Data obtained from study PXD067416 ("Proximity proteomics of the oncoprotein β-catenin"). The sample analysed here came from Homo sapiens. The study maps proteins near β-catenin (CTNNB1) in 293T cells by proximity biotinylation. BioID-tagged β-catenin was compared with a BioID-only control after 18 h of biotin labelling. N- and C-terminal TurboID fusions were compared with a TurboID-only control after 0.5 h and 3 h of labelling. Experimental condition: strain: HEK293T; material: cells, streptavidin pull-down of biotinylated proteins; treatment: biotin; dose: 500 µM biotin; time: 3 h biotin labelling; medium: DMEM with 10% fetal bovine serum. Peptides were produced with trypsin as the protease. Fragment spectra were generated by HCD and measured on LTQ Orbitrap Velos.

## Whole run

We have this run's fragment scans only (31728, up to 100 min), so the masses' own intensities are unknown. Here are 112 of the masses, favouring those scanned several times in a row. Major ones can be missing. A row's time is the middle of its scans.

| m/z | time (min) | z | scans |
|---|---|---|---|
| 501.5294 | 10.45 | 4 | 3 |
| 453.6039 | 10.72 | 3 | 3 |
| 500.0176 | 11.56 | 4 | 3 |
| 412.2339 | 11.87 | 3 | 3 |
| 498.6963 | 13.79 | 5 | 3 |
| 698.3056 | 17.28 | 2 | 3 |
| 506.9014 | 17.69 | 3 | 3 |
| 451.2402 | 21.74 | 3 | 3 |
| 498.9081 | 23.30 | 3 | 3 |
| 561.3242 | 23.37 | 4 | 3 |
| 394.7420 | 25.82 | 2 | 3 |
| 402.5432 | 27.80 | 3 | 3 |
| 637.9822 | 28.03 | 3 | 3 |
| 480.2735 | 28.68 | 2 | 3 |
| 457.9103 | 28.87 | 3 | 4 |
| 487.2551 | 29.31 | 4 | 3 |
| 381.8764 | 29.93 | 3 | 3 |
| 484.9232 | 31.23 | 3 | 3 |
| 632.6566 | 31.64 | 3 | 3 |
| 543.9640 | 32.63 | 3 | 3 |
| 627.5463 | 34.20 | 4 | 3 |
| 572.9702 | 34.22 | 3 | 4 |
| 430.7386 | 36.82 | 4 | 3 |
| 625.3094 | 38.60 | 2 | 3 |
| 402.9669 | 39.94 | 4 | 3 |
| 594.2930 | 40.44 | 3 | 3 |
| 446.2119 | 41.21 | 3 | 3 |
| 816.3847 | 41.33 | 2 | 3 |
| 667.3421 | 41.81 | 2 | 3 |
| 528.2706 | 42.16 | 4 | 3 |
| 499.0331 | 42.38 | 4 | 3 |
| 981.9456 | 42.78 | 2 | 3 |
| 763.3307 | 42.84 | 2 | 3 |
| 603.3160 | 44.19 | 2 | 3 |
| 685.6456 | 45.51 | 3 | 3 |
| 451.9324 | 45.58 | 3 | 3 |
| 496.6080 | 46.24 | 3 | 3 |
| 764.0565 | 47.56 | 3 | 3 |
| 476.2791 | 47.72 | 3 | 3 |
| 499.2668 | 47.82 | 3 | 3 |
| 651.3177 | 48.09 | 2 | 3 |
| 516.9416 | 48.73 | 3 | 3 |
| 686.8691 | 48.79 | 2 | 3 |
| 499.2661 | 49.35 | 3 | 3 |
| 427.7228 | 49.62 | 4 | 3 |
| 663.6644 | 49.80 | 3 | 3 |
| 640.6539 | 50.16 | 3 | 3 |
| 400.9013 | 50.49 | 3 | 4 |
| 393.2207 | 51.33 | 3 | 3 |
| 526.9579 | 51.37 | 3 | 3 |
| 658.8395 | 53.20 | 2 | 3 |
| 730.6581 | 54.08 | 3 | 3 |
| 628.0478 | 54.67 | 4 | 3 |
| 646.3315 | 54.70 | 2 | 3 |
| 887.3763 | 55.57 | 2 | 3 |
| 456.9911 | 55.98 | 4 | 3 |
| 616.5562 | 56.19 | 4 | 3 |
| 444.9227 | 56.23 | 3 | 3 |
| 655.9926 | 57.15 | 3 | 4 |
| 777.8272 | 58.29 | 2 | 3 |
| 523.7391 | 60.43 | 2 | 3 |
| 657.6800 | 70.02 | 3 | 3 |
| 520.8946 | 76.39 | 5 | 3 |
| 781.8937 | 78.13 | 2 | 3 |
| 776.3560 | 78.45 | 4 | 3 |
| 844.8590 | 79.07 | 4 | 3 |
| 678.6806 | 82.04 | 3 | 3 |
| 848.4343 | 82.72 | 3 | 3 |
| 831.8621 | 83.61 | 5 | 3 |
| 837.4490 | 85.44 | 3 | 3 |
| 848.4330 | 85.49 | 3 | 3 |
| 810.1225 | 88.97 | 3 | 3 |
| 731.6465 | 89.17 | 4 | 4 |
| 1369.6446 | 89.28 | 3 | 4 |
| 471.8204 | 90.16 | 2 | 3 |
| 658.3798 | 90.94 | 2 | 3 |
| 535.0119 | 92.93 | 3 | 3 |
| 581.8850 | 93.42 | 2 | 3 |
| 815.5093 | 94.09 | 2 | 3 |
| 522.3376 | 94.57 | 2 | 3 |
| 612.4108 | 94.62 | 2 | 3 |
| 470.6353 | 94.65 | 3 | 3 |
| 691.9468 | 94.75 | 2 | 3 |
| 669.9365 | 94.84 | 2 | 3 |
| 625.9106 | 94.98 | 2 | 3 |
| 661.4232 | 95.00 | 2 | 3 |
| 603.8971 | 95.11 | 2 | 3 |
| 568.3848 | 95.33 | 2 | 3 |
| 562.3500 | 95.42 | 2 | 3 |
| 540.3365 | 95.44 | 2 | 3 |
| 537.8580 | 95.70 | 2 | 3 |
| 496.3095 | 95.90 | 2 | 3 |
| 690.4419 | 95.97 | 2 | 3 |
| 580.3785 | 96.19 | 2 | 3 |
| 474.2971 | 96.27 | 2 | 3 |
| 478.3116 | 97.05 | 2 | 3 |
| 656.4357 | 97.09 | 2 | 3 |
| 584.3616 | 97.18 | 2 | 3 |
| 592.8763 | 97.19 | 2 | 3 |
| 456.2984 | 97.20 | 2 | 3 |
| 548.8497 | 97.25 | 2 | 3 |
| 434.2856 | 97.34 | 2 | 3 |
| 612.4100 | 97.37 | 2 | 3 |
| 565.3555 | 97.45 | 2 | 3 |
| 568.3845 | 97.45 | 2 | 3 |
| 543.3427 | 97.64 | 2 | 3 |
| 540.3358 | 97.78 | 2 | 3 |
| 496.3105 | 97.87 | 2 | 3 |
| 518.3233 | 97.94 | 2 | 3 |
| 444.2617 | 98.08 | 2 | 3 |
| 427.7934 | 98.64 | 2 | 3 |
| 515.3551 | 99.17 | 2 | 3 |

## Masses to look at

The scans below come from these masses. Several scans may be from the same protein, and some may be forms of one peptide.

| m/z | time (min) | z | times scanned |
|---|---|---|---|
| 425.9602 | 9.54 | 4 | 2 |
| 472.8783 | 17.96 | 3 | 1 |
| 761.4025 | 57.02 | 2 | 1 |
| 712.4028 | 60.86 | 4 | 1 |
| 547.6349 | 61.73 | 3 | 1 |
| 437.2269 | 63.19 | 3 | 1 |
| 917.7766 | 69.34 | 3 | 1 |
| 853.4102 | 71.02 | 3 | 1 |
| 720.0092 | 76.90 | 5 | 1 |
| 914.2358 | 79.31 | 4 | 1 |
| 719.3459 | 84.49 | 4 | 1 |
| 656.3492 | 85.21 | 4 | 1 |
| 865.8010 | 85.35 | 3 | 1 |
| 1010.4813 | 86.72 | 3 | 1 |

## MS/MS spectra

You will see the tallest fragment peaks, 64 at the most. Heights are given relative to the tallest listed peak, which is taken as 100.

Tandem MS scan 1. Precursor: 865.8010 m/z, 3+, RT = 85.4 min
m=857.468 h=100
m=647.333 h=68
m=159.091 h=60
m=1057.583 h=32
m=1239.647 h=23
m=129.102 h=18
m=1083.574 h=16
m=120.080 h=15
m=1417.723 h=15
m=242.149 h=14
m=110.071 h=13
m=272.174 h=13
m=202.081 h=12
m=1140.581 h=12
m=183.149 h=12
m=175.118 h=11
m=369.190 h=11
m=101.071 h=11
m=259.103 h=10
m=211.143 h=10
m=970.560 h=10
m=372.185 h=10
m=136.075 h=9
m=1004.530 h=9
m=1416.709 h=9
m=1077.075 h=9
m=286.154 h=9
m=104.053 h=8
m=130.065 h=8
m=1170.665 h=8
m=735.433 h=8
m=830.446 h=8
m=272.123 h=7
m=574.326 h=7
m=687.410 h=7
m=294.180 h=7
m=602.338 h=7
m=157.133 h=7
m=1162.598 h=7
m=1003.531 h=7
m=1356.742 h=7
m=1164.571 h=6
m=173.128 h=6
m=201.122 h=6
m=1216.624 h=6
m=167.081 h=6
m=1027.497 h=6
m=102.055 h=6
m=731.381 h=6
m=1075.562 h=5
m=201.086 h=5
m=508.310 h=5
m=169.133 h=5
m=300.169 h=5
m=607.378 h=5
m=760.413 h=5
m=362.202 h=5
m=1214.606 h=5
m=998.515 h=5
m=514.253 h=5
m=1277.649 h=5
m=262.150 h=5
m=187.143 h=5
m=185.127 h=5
Ion assignments:
immonium Q 101.071
immonium E 102.055
y1-18 129.102
immonium W 159.091
internal-IS-28 173.128
internal-LP-28 183.149
internal-IS 201.122
internal-LP 211.143
b2 242.149
internal-WI-28 272.174
internal-VW 286.154
internal-WI 300.169
y3 362.202
internal-QKD 372.185
b9^2 514.253
y6 647.333
y7 760.413
y8 857.468
y9 970.560
b9 1027.497
y10 1057.583
b10 1140.581
y11 1170.665
b22-17^2 1216.624
b11 1239.647
y12 1356.742
First choice: LQKDLENEGLVWISLPLPSTSQK - 99%
Protein: Cell division cycle-associated protein 2 (CDCA2, Q69YH5)
Apparently also in the isolation window: LQVEHPVTEMITGTDLVEWQLR, charge 3, m/z 865.45; its peaks: y1 175.118, y4 602.338, y5 731.381, y6 830.446, b10 1164.571, b11 1277.649

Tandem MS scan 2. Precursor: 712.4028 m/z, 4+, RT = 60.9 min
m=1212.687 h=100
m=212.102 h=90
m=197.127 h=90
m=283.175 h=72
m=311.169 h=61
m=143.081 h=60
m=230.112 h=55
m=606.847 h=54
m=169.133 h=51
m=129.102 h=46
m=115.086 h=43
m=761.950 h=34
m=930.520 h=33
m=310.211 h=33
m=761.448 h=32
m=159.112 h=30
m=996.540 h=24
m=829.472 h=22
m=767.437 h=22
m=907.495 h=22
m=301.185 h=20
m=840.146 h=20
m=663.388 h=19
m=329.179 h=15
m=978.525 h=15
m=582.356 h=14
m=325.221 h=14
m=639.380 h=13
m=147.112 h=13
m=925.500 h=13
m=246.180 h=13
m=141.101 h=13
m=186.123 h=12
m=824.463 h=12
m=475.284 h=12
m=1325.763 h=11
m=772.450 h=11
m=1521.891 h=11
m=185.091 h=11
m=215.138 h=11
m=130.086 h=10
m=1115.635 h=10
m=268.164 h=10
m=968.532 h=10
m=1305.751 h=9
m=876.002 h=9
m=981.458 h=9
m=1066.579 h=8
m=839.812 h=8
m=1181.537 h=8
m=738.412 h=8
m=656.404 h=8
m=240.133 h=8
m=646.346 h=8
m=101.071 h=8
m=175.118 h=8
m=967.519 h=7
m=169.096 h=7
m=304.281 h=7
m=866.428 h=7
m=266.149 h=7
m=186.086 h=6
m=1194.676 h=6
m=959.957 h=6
Ion assignments:
immonium Q 101.071
a2 115.086
y1-18 129.102
y1-17 130.086
internal-AP-28 141.101
b2 143.081
y1 147.112
internal-AP 169.096
internal-VP-28 169.133
internal-GQ 186.086
internal-KG 186.123
internal-VP 197.127
b3-18 212.102
b3 230.112
y2 246.180
internal-APV 268.164
internal-PGK 283.175
a4 301.185
internal-PVL 310.211
b4-18 311.169
internal-PVK 325.221
b4 329.179
y4 475.284
internal-PVKGSL 582.356
y12^2 606.847
y13^2 663.388
y15^2 761.448
y15^2 isotope 761.950
y7 772.450
y8 829.472
y26^3 839.812
y26^3 isotope 840.146
y18^2 876.002
y9 930.520
y20^2 968.532
y11 1115.635
y12-18 1194.676
y12 1212.687
y13 1325.763
y15 1521.891
First choice: AASVPVKGSLGQGTAPVLPGKTGPTVTQVK isolated at M+1 - 85%
Protein: Treacle protein (TCOF1, Q13428)

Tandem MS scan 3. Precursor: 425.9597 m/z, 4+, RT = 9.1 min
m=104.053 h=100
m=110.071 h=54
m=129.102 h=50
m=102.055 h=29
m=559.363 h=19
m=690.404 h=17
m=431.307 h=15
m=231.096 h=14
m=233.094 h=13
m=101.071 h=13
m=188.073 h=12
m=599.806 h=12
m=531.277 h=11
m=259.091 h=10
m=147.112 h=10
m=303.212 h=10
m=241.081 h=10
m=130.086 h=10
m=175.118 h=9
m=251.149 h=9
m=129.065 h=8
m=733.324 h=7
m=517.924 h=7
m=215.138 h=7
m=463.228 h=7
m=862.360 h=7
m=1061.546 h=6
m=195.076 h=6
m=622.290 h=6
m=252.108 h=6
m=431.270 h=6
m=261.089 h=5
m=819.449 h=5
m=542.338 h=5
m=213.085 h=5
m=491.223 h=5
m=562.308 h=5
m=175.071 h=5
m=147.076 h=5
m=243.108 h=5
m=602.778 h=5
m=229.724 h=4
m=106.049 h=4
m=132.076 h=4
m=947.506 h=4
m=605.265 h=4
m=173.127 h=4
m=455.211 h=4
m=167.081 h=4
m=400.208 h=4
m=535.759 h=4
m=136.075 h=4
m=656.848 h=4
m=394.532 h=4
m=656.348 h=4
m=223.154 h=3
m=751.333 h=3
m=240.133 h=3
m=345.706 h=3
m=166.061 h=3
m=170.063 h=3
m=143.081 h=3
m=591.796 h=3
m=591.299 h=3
Ion assignments:
immonium Q 101.071
immonium E 102.055
immonium M 104.053
immonium H 110.071
y1-18 129.102
y1-17 130.086
y1 147.112
internal-LH-28 223.154
internal-EE-28 231.096
a2 233.094
internal-EE-18 241.081
internal-NQ 243.108
internal-LH 251.149
internal-HN 252.108
internal-EE 259.091
b2 261.089
y2 303.212
y5^2 345.706
y9^3 400.208
y3 431.307
y8^2 531.277
y4-17 542.338
y4 559.363
y9-17^2 591.299
y9-17^2 isotope 591.796
y9^2 599.806
y10^2 656.348
y10^2 isotope 656.848
y5 690.404
y6 819.449
y7 947.506
y8 1061.546
First choice: MEELHNQEMQKRK - 99%
Protein: Splicing factor, proline- and glutamine-rich (SFPQ, P23246)

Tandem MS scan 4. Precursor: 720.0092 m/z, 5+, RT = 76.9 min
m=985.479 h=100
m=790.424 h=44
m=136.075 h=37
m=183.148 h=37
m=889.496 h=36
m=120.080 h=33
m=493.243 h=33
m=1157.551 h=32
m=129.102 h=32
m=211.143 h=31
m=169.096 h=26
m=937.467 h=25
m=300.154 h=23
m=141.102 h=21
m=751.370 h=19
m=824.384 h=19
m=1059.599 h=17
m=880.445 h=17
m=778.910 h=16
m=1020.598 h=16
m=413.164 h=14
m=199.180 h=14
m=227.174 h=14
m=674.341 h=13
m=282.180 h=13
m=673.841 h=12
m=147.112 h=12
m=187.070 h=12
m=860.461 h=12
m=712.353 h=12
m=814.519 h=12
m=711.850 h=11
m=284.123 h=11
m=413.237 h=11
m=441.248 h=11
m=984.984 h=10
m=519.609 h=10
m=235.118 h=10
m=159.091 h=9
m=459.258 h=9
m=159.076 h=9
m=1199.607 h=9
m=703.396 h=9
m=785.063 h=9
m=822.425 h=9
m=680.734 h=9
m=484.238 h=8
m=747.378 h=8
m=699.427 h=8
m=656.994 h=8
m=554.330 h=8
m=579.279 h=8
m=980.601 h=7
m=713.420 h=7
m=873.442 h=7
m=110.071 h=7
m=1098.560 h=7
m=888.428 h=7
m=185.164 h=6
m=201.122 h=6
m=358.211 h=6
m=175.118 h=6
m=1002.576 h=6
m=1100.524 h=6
Ion assignments:
immonium H 110.071
immonium F 120.080
a2 141.102
b2 169.096
y1 175.118
b3 282.180
internal-PGE 284.123
internal-FPL 358.211
internal-PGEE 413.164
internal-PLFT 459.258
y8-18^2 484.238
y8^2 493.243
y13^3 519.609
internal-PFPLV 554.330
y17^3 656.994
y11^2 673.841
y11^2 isotope 674.341
b19^3 680.734
y6 751.370
y13^2 778.910
b15^2 814.519
y7 888.428
b9 980.601
y17^2 984.984
y8 985.479
b19^2 1020.598
y9 1098.560
y10 1199.607
First choice: APLLGRKPFPLVKPLPGEEPLFTIPHTQEAFR - 90%
Protein: Tyrosine-protein kinase BAZ1B (BAZ1B, Q9UIG0)

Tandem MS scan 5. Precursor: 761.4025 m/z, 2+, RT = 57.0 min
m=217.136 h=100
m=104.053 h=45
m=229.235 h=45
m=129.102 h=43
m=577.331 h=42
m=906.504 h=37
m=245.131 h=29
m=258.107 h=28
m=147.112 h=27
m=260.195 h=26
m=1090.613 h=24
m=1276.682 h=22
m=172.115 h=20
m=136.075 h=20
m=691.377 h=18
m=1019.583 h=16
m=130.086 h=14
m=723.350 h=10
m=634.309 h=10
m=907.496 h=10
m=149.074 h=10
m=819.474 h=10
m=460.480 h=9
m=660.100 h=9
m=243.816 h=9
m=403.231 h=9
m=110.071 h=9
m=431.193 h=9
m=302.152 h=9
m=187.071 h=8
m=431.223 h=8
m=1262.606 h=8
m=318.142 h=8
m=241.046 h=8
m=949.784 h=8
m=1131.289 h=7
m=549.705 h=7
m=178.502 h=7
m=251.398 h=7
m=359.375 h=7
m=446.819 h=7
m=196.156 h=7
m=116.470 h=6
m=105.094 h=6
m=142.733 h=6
Ion assignments:
immonium M 104.053
y1-18 129.102
y1-17 130.086
immonium Y 136.075
y1 147.112
internal-GE 187.071
a2 217.136
b2 245.131
internal-GEA 258.107
y2 260.195
b3 302.152
internal-PGY 318.142
b4 431.193
internal-PGYI 431.223
y5 577.331
y6 691.377
y7 819.474
y8 906.504
y8 isotope 907.496
y9 1019.583
y10 1090.613
y12 1276.682
First choice: MLGEALSKNPGYIK isolated at M+1 - 90%
Protein: Prohibitin-2 (PHB2, Q99623)

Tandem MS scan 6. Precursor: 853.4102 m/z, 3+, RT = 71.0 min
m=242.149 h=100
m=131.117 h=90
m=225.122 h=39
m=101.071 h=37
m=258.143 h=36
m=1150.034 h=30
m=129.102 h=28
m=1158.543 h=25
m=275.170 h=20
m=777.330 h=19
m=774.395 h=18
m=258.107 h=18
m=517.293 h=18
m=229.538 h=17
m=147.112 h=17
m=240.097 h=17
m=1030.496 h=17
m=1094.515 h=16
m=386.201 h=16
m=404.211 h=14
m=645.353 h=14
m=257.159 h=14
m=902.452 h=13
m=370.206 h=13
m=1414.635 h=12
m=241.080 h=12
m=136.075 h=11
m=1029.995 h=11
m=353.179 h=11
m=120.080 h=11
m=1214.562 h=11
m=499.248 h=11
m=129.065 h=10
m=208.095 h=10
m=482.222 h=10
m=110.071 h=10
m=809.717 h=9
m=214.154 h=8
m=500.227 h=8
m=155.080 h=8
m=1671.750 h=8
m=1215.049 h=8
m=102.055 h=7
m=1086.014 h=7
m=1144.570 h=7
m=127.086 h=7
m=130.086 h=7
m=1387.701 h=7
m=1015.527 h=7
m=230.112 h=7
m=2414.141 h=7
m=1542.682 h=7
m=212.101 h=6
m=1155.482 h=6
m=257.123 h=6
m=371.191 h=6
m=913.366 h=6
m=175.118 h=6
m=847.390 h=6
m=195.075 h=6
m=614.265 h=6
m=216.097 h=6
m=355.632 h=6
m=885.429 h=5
Ion assignments:
immonium Q 101.071
immonium E 102.055
y1-18 129.102
y1-17 130.086
y1 147.112
a2 214.154
b2-17 225.122
internal-QE-28 230.112
internal-QE-18 240.097
b2 242.149
internal-QQ 257.123
y2-18 257.159
internal-QE 258.107
y2-17 258.143
y2 275.170
b3-17 353.179
b3 370.206
internal-ELQ 371.191
y3-18 386.201
y3 404.211
b4-17 482.222
b4 499.248
internal-EELQ 500.227
y4 517.293
y5 645.353
y6 774.395
y7-17 885.429
y7 902.452
y8 1015.527
y17^2 1029.995
y17^2 isotope 1030.496
y18^2 1094.515
y9 1144.570
y19-17^2 1150.034
y19^2 1158.543
b13 1542.682
First choice: LQQEGSENERIEELQEQLEQK isolated at M+1 - 80%; or LQQ[Deamidated]EGSENERIEELQEQLEQK - 5%
Protein: Protein Hook homolog 1 (HOOK1, Q9UJC3)

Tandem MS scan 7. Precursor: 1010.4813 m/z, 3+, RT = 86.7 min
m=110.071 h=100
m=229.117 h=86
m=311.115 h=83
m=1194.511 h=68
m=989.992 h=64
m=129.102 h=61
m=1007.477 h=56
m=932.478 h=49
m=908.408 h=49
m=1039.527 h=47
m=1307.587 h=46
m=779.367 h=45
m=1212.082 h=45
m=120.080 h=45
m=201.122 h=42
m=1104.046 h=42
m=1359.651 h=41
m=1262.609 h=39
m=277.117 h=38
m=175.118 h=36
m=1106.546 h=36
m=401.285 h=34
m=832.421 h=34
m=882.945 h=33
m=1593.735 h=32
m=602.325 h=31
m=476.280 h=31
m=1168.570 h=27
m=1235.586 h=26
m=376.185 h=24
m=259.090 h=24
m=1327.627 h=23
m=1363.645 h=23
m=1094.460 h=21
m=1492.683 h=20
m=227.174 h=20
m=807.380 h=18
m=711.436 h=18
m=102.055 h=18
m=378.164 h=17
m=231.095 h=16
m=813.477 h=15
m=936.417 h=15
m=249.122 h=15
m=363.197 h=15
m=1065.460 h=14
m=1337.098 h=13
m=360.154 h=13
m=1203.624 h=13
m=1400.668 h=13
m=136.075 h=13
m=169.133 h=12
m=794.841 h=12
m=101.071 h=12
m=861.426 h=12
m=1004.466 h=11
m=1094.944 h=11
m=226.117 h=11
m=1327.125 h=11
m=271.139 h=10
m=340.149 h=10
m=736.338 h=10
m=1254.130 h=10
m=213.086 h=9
Ion assignments:
immonium E 102.055
immonium F 120.080
y1 175.118
a2 201.122
b2 229.117
internal-FET-18 360.154
b3 376.185
internal-FET 378.164
y3 401.285
y10^2 602.325
y14^2 832.421
y15^2 882.945
y16^2 932.478
y17^2 989.992
p-17^3 1004.466
y18^2 1039.527
y19^2 1104.046
y20^2 1168.570
y21^2 1212.082
y22^2 1262.609
y23^2 1327.125
y23^2 isotope 1327.627
y24^2 1400.668
First choice: VEFETSEEVDVTPTFDTMGLREDLLR isolated at M+1 - 40%
Protein: Eukaryotic initiation factor 4A-III (EIF4A3, P38919), if the peptide is right

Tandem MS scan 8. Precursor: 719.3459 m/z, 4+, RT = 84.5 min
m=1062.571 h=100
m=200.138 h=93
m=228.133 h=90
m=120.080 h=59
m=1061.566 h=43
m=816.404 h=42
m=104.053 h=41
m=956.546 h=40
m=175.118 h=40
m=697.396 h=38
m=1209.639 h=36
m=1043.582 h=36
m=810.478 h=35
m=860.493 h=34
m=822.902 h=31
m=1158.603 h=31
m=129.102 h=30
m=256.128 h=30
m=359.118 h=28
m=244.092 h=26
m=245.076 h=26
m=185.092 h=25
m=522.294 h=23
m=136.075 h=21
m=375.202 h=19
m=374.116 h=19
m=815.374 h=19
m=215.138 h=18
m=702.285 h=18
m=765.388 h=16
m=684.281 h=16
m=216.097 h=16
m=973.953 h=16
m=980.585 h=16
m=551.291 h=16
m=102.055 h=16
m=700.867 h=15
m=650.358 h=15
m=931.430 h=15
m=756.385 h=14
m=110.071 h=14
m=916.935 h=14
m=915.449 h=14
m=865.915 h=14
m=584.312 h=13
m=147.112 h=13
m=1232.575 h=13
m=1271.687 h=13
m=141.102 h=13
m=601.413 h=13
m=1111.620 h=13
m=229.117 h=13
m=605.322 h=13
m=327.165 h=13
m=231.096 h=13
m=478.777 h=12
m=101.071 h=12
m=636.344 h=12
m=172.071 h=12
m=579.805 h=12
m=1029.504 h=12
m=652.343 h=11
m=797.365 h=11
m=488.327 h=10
Ion assignments:
immonium E 102.055
immonium M 104.053
y1 175.118
a2 216.097
b2 244.092
b3 359.118
internal-DEE 374.116
y8^2 478.777
y4 488.327
y9^2 522.294
y10^2 579.805
y5 601.413
y11^2 636.344
b6-18 684.281
y12^2 700.867
b6 702.285
y13-18^2 756.385
y13^2 765.388
b7-18 797.365
b7 815.374
y14^2 822.902
y16^2 916.935
y8 956.546
y17^2 973.953
y9 1043.582
y10 1158.603
y11 1271.687
First choice: NEDLTELLNGMDEELDSPEELGKKR - 99%
Protein: Ankyrin-3 (ANK3, Q12955)

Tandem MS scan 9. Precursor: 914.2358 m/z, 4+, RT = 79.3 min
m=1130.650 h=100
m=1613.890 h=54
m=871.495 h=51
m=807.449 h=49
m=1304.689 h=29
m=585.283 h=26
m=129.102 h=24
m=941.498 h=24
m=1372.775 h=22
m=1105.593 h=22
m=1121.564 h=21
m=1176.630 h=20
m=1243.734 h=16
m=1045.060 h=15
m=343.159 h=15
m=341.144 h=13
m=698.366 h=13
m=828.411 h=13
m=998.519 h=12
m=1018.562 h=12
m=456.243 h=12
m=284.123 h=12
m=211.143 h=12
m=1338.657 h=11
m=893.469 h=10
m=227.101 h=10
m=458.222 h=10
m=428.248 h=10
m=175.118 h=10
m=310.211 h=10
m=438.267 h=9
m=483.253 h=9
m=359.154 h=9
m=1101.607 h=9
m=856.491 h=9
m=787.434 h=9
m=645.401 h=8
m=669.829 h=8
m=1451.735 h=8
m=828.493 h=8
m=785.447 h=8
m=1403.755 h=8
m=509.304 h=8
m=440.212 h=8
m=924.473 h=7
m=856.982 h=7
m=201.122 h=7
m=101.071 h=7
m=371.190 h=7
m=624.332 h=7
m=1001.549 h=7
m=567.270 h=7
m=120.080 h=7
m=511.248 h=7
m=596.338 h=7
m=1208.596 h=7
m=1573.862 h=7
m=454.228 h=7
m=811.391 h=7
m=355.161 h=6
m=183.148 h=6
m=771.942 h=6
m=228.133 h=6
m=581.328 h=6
Ion assignments:
immonium Q 101.071
immonium F 120.080
y1 175.118
internal-PL-28 183.148
internal-LS 201.122
internal-PL 211.143
internal-PE 227.101
internal-VQ 228.133
internal-GPE 284.123
internal-VPL 310.211
internal-GPEG 341.144
internal-PEGA 355.161
internal-EGAL 371.190
internal-PLVQ 438.267
internal-PEGGI 454.228
internal-PLVQA 509.304
internal-PLVQAS 596.338
y6 645.401
b13^2 669.829
y15^2 807.449
b7-17 811.391
b7 828.411
y16^2 856.982
y8 871.495
b8-17 924.473
b8 941.498
b9 998.519
y19^2 1001.549
y9 1018.562
y20^2 1045.060
y21^2 1101.607
y10 1105.593
y11 1176.630
y12 1304.689
b13 1338.657
y13 1403.755
b14 1451.735
y15 1613.890
First choice: IKQESNQIGPEGGILSSTTVPLVQASFPEGALTKR isolated at M+1 - 90%
Protein: Ankyrin-3 (ANK3, Q12955)

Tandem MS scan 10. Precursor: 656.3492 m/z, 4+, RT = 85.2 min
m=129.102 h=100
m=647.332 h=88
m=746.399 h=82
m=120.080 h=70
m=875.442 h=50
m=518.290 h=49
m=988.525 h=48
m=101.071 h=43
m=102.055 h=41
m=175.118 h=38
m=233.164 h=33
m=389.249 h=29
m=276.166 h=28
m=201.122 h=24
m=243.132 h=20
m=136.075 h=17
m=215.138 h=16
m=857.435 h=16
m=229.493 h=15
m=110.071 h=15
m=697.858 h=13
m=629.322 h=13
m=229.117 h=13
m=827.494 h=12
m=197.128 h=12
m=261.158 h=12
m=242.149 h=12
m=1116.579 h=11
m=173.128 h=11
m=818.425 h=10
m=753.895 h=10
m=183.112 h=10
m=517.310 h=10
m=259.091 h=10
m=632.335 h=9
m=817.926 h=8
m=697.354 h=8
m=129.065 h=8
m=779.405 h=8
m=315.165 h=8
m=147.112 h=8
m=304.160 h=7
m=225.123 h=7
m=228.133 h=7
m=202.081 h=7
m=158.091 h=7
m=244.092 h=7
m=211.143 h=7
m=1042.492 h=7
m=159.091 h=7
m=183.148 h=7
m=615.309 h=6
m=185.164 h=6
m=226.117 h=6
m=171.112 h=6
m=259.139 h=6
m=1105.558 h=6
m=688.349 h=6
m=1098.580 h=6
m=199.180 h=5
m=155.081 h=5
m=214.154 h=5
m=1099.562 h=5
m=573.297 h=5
Ion assignments:
immonium Q 101.071
immonium E 102.055
immonium F 120.080
y1-17 158.091
internal-SL-28 173.128
y1 175.118
internal-SL-18 183.112
internal-LT-18 197.128
internal-SL 201.122
internal-NS 202.081
internal-LQ-28 214.154
internal-LT 215.138
internal-LE-18 225.123
internal-IN 228.133
internal-EV 229.117
a2 233.164
internal-LQ 242.149
internal-LE 243.132
internal-QD 244.092
internal-EE 259.091
y2-17 259.139
b2 261.158
y2 276.166
y5-18^2 315.165
b3 389.249
b4 517.310
y4 518.290
y5-18 629.322
b5 632.335
y5 647.332
b12-18^2 688.349
b12^2 697.354
b12^2 isotope 697.858
y6 746.399
b13^2 753.895
b6 779.405
b14^2 817.926
b14^2 isotope 818.425
y7-18 857.435
y7 875.442
y8 988.525
y9-18 1098.580
y9-17 1099.562
y9 1116.579
First choice: LFKQDFGDKINSLQLEVEELTR - 99%
Protein: Isoform 3 of Protein RUFY3 (RUFY3, Q7L099-3) (or a close relative)

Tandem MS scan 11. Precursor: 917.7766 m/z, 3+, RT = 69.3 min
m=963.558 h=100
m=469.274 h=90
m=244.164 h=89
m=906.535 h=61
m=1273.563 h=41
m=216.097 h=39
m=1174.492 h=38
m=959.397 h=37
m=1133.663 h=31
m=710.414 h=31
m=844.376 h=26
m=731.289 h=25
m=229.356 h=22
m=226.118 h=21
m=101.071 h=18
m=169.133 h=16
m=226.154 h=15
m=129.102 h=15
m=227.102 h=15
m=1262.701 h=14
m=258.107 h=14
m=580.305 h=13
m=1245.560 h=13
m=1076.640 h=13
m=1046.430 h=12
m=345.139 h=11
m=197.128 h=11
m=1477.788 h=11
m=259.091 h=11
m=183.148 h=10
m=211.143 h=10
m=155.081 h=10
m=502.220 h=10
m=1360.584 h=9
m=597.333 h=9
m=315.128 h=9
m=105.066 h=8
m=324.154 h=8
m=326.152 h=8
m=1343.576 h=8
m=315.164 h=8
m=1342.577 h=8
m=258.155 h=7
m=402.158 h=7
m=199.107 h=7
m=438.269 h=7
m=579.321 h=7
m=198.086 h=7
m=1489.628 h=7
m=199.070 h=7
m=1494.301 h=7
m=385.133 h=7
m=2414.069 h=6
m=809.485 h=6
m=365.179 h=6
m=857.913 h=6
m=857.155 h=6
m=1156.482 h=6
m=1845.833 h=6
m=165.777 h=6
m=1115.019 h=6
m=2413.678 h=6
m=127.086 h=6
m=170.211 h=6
Ion assignments:
immonium Q 101.071
internal-GP-28 127.086
y1-18 129.102
internal-GP 155.081
internal-PV-28 169.133
internal-PV 197.128
internal-SQ-18 198.086
internal-SQ 216.097
internal-QP 226.118
y2-18 226.154
y2 244.164
internal-QE 258.107
b2 258.155
internal-QEG 315.128
internal-SQV 315.164
internal-SQE 345.139
internal-SQEG 402.158
internal-PVLQ 438.269
y4 469.274
b4 502.220
y5-17 580.305
y5 597.333
y6 710.414
b6 731.289
y7 809.485
b7 844.376
y8 906.535
b8 959.397
y9 963.558
b9 1046.430
y10 1076.640
y11 1133.663
b10-18 1156.482
b10 1174.492
a11 1245.560
y12 1262.701
b11 1273.563
b12-18 1342.577
b12-17 1343.576
b12 1360.584
y14 1477.788
First choice: TREDNDLDSQVSQEGLGPVLQPQPK isolated at M+1 - 70%; or TREDNDLDSQVSQ[Deamidated]EGLGPVLQPQPK - 15%
Protein: HCLS1-associated protein X-1 (HAX1, O00165)

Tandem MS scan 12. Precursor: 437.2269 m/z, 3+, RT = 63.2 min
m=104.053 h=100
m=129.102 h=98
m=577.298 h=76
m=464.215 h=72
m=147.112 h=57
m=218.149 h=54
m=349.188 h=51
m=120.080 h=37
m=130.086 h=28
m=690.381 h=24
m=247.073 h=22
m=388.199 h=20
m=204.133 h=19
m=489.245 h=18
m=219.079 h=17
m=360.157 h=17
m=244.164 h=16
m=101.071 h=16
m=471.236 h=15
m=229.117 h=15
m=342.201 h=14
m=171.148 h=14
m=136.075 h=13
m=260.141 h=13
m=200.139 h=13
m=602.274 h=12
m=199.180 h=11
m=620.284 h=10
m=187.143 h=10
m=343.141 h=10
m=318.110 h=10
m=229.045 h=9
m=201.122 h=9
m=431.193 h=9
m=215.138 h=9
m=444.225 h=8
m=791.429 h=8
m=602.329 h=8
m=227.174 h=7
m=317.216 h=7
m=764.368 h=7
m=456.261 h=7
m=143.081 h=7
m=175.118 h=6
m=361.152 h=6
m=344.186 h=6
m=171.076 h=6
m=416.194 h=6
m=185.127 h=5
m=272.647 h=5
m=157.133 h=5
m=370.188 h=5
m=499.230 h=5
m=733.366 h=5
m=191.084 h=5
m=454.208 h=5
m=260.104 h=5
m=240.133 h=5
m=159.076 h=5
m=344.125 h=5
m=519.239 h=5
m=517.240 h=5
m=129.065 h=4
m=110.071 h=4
Ion assignments:
immonium Q 101.071
immonium M 104.053
y1-18 129.102
y1-17 130.086
y1 147.112
internal-TL-28 187.143
internal-LL-28 199.180
y2-18 200.139
y2-17 201.122
internal-TL 215.138
y2 218.149
internal-DM-28 219.079
internal-LL 227.174
internal-LD 229.117
internal-DM 247.073
internal-QM 260.104
b2 260.141
internal-DMA 318.110
internal-LLD 342.201
internal-QMT-18 343.141
y3 349.188
internal-LDM 360.157
internal-QMT 361.152
b3-18 370.188
b3 388.199
internal-LDMA 431.193
y4 464.215
internal-KQMT 489.245
b4 519.239
y5 577.298
b5-18 602.274
b5 620.284
y6 690.381
b6 733.366
y7 791.429
First choice: MKQMTLLDMAK - 99%
Protein: Tyrosine-protein kinase BAZ1B (BAZ1B, Q9UIG0)

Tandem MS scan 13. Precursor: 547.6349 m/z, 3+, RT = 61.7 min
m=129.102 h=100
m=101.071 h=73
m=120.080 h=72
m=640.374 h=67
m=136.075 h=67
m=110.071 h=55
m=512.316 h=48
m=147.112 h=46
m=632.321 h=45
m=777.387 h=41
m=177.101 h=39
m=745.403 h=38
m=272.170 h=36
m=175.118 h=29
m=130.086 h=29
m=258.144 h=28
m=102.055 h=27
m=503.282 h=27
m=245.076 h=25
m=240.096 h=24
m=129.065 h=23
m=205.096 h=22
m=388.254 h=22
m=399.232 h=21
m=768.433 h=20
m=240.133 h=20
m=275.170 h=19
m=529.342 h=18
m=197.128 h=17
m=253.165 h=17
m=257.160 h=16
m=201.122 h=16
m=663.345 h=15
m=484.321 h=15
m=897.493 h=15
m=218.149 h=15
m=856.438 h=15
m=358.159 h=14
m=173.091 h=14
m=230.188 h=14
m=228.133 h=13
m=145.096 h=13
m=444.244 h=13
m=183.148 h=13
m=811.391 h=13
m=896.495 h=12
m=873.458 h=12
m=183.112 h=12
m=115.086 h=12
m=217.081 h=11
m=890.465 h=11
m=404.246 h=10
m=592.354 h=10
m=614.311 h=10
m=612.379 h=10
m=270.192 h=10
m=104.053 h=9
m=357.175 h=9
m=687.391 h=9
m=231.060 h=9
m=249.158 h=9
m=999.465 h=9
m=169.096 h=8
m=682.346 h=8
Ion assignments:
immonium Q 101.071
immonium E 102.055
y1-18 129.102
y1-17 130.086
y1 147.112
b2-17 253.165
y2-18 257.160
y2-17 258.144
b2 270.192
y2 275.170
internal-DLQ 357.175
internal-IED 358.159
y3 388.254
b3 399.232
a4 484.321
y4 503.282
b4 512.316
a5 612.379
y5-18 614.311
y5 632.321
b5 640.374
y6 745.403
b6 768.433
y7-17 856.438
y7 873.458
b7 896.495
First choice: IRELQQQIEDLQK - 99%
Protein: Protein Hook homolog 1 (HOOK1, Q9UJC3)

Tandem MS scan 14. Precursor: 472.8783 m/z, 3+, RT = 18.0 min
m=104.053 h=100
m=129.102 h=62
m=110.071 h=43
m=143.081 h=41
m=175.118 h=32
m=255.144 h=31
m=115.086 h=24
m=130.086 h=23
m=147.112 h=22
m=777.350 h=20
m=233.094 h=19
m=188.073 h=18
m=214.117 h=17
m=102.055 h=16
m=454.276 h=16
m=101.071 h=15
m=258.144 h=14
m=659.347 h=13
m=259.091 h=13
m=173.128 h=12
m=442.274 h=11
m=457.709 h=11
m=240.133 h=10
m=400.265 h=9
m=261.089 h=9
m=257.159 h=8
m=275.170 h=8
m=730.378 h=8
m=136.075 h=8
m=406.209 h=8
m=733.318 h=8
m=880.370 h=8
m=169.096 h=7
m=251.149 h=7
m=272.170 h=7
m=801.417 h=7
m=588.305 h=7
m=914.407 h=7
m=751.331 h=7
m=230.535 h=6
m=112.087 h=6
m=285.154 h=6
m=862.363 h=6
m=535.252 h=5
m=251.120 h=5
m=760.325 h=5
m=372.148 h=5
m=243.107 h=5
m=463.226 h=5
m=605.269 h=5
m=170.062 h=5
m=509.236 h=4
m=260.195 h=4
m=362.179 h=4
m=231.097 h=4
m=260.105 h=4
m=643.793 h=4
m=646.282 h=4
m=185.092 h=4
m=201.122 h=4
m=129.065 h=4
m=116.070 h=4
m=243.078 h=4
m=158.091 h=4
Compared with scan 3, the neutral mass is about 284.20 Da lighter. Recurring here: that scan's b2 and y1. Shifted by that mass, divided by the ion's charge: scan 3's y4 to 275.170 (y2 here), y5 to 406.209 (y3 here), y6 to 535.252 (y4 here), y8 to 777.350 (y6 here), y9^2 to 457.709 (y7^2 here).
Ion assignments:
immonium Q 101.071
immonium E 102.055
immonium M 104.053
immonium H 110.071
y1-18 129.102
y1-17 130.086
y1 147.112
a2 233.094
b2-18 243.078
y2-18 257.159
y2-17 258.144
b2 261.089
y2 275.170
internal-NQE 372.148
y3 406.209
y7^2 457.709
internal-EELH 509.236
y4 535.252
y5-17 646.282
y6-17 760.325
y6 777.350
y7 914.407
First choice: MEELHNQEMQK - 99%
Protein: Splicing factor, proline- and glutamine-rich (SFPQ, P23246)

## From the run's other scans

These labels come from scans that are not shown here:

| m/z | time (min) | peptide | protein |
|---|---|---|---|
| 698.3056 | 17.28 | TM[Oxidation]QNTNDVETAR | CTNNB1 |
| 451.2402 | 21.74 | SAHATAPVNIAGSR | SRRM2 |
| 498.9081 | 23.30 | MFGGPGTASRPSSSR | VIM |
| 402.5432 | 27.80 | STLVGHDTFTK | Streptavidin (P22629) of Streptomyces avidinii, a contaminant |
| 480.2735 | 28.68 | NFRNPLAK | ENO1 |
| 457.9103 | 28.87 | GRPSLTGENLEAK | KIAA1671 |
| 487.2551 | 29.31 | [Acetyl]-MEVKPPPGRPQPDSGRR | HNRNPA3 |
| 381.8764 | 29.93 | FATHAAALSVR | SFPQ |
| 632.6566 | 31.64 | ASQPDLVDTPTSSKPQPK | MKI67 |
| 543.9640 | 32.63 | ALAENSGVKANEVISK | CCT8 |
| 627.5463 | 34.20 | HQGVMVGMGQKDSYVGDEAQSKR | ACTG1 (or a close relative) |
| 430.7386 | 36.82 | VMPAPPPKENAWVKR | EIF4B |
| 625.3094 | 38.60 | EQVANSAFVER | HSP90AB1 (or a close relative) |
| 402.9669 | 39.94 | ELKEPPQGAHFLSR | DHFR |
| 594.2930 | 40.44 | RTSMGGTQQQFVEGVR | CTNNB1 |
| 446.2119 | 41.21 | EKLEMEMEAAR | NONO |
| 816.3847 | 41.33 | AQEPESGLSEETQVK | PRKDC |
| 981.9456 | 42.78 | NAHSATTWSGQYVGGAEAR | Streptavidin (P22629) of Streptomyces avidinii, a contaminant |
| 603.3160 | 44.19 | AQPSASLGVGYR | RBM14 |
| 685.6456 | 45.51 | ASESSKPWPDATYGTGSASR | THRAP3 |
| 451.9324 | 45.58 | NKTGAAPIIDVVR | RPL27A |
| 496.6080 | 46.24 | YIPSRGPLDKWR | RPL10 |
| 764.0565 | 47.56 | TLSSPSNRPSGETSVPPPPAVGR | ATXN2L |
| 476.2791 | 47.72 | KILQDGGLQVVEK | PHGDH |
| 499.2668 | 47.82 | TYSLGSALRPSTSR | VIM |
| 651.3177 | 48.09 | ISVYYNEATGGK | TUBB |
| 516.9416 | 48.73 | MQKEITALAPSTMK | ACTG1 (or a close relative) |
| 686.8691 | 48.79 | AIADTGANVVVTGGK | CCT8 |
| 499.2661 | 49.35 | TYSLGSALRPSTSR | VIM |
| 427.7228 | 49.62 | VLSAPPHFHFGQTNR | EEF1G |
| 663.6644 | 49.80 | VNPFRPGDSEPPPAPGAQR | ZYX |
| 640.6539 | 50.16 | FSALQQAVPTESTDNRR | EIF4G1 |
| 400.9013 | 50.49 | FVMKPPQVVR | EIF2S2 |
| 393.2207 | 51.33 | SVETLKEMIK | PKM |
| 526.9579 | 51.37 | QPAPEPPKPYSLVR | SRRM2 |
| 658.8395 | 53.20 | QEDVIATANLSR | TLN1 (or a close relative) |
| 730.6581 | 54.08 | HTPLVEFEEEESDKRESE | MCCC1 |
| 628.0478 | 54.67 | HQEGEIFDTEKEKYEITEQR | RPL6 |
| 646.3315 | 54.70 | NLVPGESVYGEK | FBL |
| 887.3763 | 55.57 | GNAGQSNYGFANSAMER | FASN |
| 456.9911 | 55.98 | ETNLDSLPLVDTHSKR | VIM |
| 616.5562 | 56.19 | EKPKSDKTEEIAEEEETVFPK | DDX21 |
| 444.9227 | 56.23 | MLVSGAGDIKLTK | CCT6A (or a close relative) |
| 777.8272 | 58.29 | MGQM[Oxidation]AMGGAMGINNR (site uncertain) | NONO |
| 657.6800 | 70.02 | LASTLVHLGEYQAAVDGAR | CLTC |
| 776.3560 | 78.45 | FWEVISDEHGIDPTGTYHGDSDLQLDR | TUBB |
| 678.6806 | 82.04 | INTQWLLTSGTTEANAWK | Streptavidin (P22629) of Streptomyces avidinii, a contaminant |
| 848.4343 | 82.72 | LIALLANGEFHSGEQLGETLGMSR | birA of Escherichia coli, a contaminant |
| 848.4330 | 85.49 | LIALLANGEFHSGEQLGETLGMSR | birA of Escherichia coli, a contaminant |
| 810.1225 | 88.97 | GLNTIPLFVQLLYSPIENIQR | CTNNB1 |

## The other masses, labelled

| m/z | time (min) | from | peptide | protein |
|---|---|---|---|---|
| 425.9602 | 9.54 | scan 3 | MEELHNQEMQKRK | SFPQ |
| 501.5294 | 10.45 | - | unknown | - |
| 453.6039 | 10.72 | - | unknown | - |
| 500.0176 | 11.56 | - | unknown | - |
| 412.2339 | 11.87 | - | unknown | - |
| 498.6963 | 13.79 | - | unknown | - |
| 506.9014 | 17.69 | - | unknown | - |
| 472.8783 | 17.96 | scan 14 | MEELHNQEMQK | SFPQ |
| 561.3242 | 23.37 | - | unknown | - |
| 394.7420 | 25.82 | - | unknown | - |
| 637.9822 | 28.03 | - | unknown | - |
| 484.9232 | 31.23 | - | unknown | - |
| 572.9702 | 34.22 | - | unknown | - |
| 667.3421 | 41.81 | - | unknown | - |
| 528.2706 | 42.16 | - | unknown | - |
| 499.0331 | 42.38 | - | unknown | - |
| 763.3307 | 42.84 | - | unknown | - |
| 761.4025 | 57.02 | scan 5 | MLGEALSKNPGYIK isolated at M+1 | PHB2 |
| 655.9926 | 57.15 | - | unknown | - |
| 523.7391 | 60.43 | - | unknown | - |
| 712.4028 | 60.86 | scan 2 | AASVPVKGSLGQGTAPVLPGKTGPTVTQVK isolated at M+1 | TCOF1 |
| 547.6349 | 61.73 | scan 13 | IRELQQQIEDLQK | HOOK1 |
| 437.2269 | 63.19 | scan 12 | MKQMTLLDMAK | BAZ1B |
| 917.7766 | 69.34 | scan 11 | TREDNDLDSQVSQEGLGPVLQPQPK isolated at M+1 (modification uncertain) | HAX1 |
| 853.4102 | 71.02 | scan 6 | LQQEGSENERIEELQEQLEQK isolated at M+1 (modification uncertain) | HOOK1 |
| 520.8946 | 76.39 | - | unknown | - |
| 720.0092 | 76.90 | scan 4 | APLLGRKPFPLVKPLPGEEPLFTIPHTQEAFR | BAZ1B |
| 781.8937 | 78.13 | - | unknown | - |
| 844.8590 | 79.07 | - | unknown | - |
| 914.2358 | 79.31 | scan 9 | IKQESNQIGPEGGILSSTTVPLVQASFPEGALTKR isolated at M+1 | ANK3 |
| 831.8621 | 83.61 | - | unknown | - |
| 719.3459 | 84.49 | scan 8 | NEDLTELLNGMDEELDSPEELGKKR | ANK3 |
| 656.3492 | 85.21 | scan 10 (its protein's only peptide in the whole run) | LFKQDFGDKINSLQLEVEELTR | RUFY3 (or a close relative) (rests on one peptide) |
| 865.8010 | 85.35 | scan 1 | LQKDLENEGLVWISLPLPSTSQK | CDCA2 |
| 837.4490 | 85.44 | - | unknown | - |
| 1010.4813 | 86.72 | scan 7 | VEFETSEEVDVTPTFDTMGLREDLLR isolated at M+1 (only a guess) | EIF4A3, if the peptide is right |
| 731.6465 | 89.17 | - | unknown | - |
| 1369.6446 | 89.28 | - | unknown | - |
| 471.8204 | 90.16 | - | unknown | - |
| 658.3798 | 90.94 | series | probably a PEG-type polymer or detergent, one of a series 44.026 Da apart in neutral mass | - |
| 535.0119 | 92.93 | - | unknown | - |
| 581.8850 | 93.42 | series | probably a PEG-type polymer or detergent, one of a series 44.026 Da apart in neutral mass | - |
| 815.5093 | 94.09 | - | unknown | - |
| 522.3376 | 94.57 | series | probably a PEG-type polymer or detergent, one of a series 44.026 Da apart in neutral mass | - |
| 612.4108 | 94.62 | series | probably a PEG-type polymer or detergent, one of a series 44.026 Da apart in neutral mass | - |
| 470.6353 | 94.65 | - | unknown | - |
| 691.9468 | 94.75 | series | probably a PEG-type polymer or detergent, one of a series 44.026 Da apart in neutral mass | - |
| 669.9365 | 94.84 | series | probably a PEG-type polymer or detergent, one of a series 44.026 Da apart in neutral mass | - |
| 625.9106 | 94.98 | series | probably a PEG-type polymer or detergent, one of a series 44.026 Da apart in neutral mass | - |
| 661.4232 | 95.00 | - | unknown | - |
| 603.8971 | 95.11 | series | probably a PEG-type polymer or detergent, one of a series 44.026 Da apart in neutral mass | - |
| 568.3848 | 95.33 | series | probably a PEG-type polymer or detergent, one of a series 44.026 Da apart in neutral mass | - |
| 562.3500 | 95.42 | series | probably a PEG-type polymer or detergent, one of a series 44.026 Da apart in neutral mass | - |
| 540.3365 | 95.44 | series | probably a PEG-type polymer or detergent, one of a series 44.026 Da apart in neutral mass | - |
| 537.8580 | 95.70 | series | probably a PEG-type polymer or detergent, one of a series 44.026 Da apart in neutral mass | - |
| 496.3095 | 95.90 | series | probably a PEG-type polymer or detergent, one of a series 44.026 Da apart in neutral mass | - |
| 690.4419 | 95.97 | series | probably a PEG-type polymer or detergent, one of a series 44.026 Da apart in neutral mass | - |
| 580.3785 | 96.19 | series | probably a PEG-type polymer or detergent, one of a series 44.026 Da apart in neutral mass | - |
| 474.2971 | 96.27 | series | probably a PEG-type polymer or detergent, one of a series 44.026 Da apart in neutral mass | - |
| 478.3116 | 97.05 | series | probably a PEG-type polymer or detergent, one of a series 44.026 Da apart in neutral mass | - |
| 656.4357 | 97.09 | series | probably a PEG-type polymer or detergent, one of a series 44.026 Da apart in neutral mass | - |
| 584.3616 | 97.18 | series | probably a PEG-type polymer or detergent, one of a series 44.026 Da apart in neutral mass | - |
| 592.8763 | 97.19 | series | probably a PEG-type polymer or detergent, one of a series 44.026 Da apart in neutral mass | - |
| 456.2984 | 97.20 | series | probably a PEG-type polymer or detergent, one of a series 44.026 Da apart in neutral mass | - |
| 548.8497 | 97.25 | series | probably a PEG-type polymer or detergent, one of a series 44.026 Da apart in neutral mass | - |
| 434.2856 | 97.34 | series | probably a PEG-type polymer or detergent, one of a series 44.026 Da apart in neutral mass | - |
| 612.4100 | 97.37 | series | probably a PEG-type polymer or detergent, one of a series 44.026 Da apart in neutral mass | - |
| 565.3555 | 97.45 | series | probably a PEG-type polymer or detergent, one of a series 44.026 Da apart in neutral mass | - |
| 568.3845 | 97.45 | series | probably a PEG-type polymer or detergent, one of a series 44.026 Da apart in neutral mass | - |
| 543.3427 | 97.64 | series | probably a PEG-type polymer or detergent, one of a series 44.026 Da apart in neutral mass | - |
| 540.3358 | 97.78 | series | probably a PEG-type polymer or detergent, one of a series 44.026 Da apart in neutral mass | - |
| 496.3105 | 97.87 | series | probably a PEG-type polymer or detergent, one of a series 44.026 Da apart in neutral mass | - |
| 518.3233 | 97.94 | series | probably a PEG-type polymer or detergent, one of a series 44.026 Da apart in neutral mass | - |
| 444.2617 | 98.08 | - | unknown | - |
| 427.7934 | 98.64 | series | probably a PEG-type polymer or detergent, one of a series 44.026 Da apart in neutral mass | - |
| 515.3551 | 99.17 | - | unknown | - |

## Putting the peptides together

- Scans 3 and 14: 2 peptides of Splicing factor, proline- and glutamine-rich (SFPQ, P23246). These scans cover residues 549-561 of its 707 residues.
- Scans 4 and 12: 2 peptides of Tyrosine-protein kinase BAZ1B (BAZ1B, Q9UIG0). These scans cover residues 2-33 and 435-445 of its 1483 residues.
- Scans 6 and 13: 2 peptides of Protein Hook homolog 1 (HOOK1, Q9UJC3). These scans cover residues 479-499 and 517-529 of its 728 residues.
- Scans 8 and 9: 2 peptides of Ankyrin-3 (ANK3, Q12955). These scans cover residues 1097-1121 and 1140-1174 of its 4377 residues.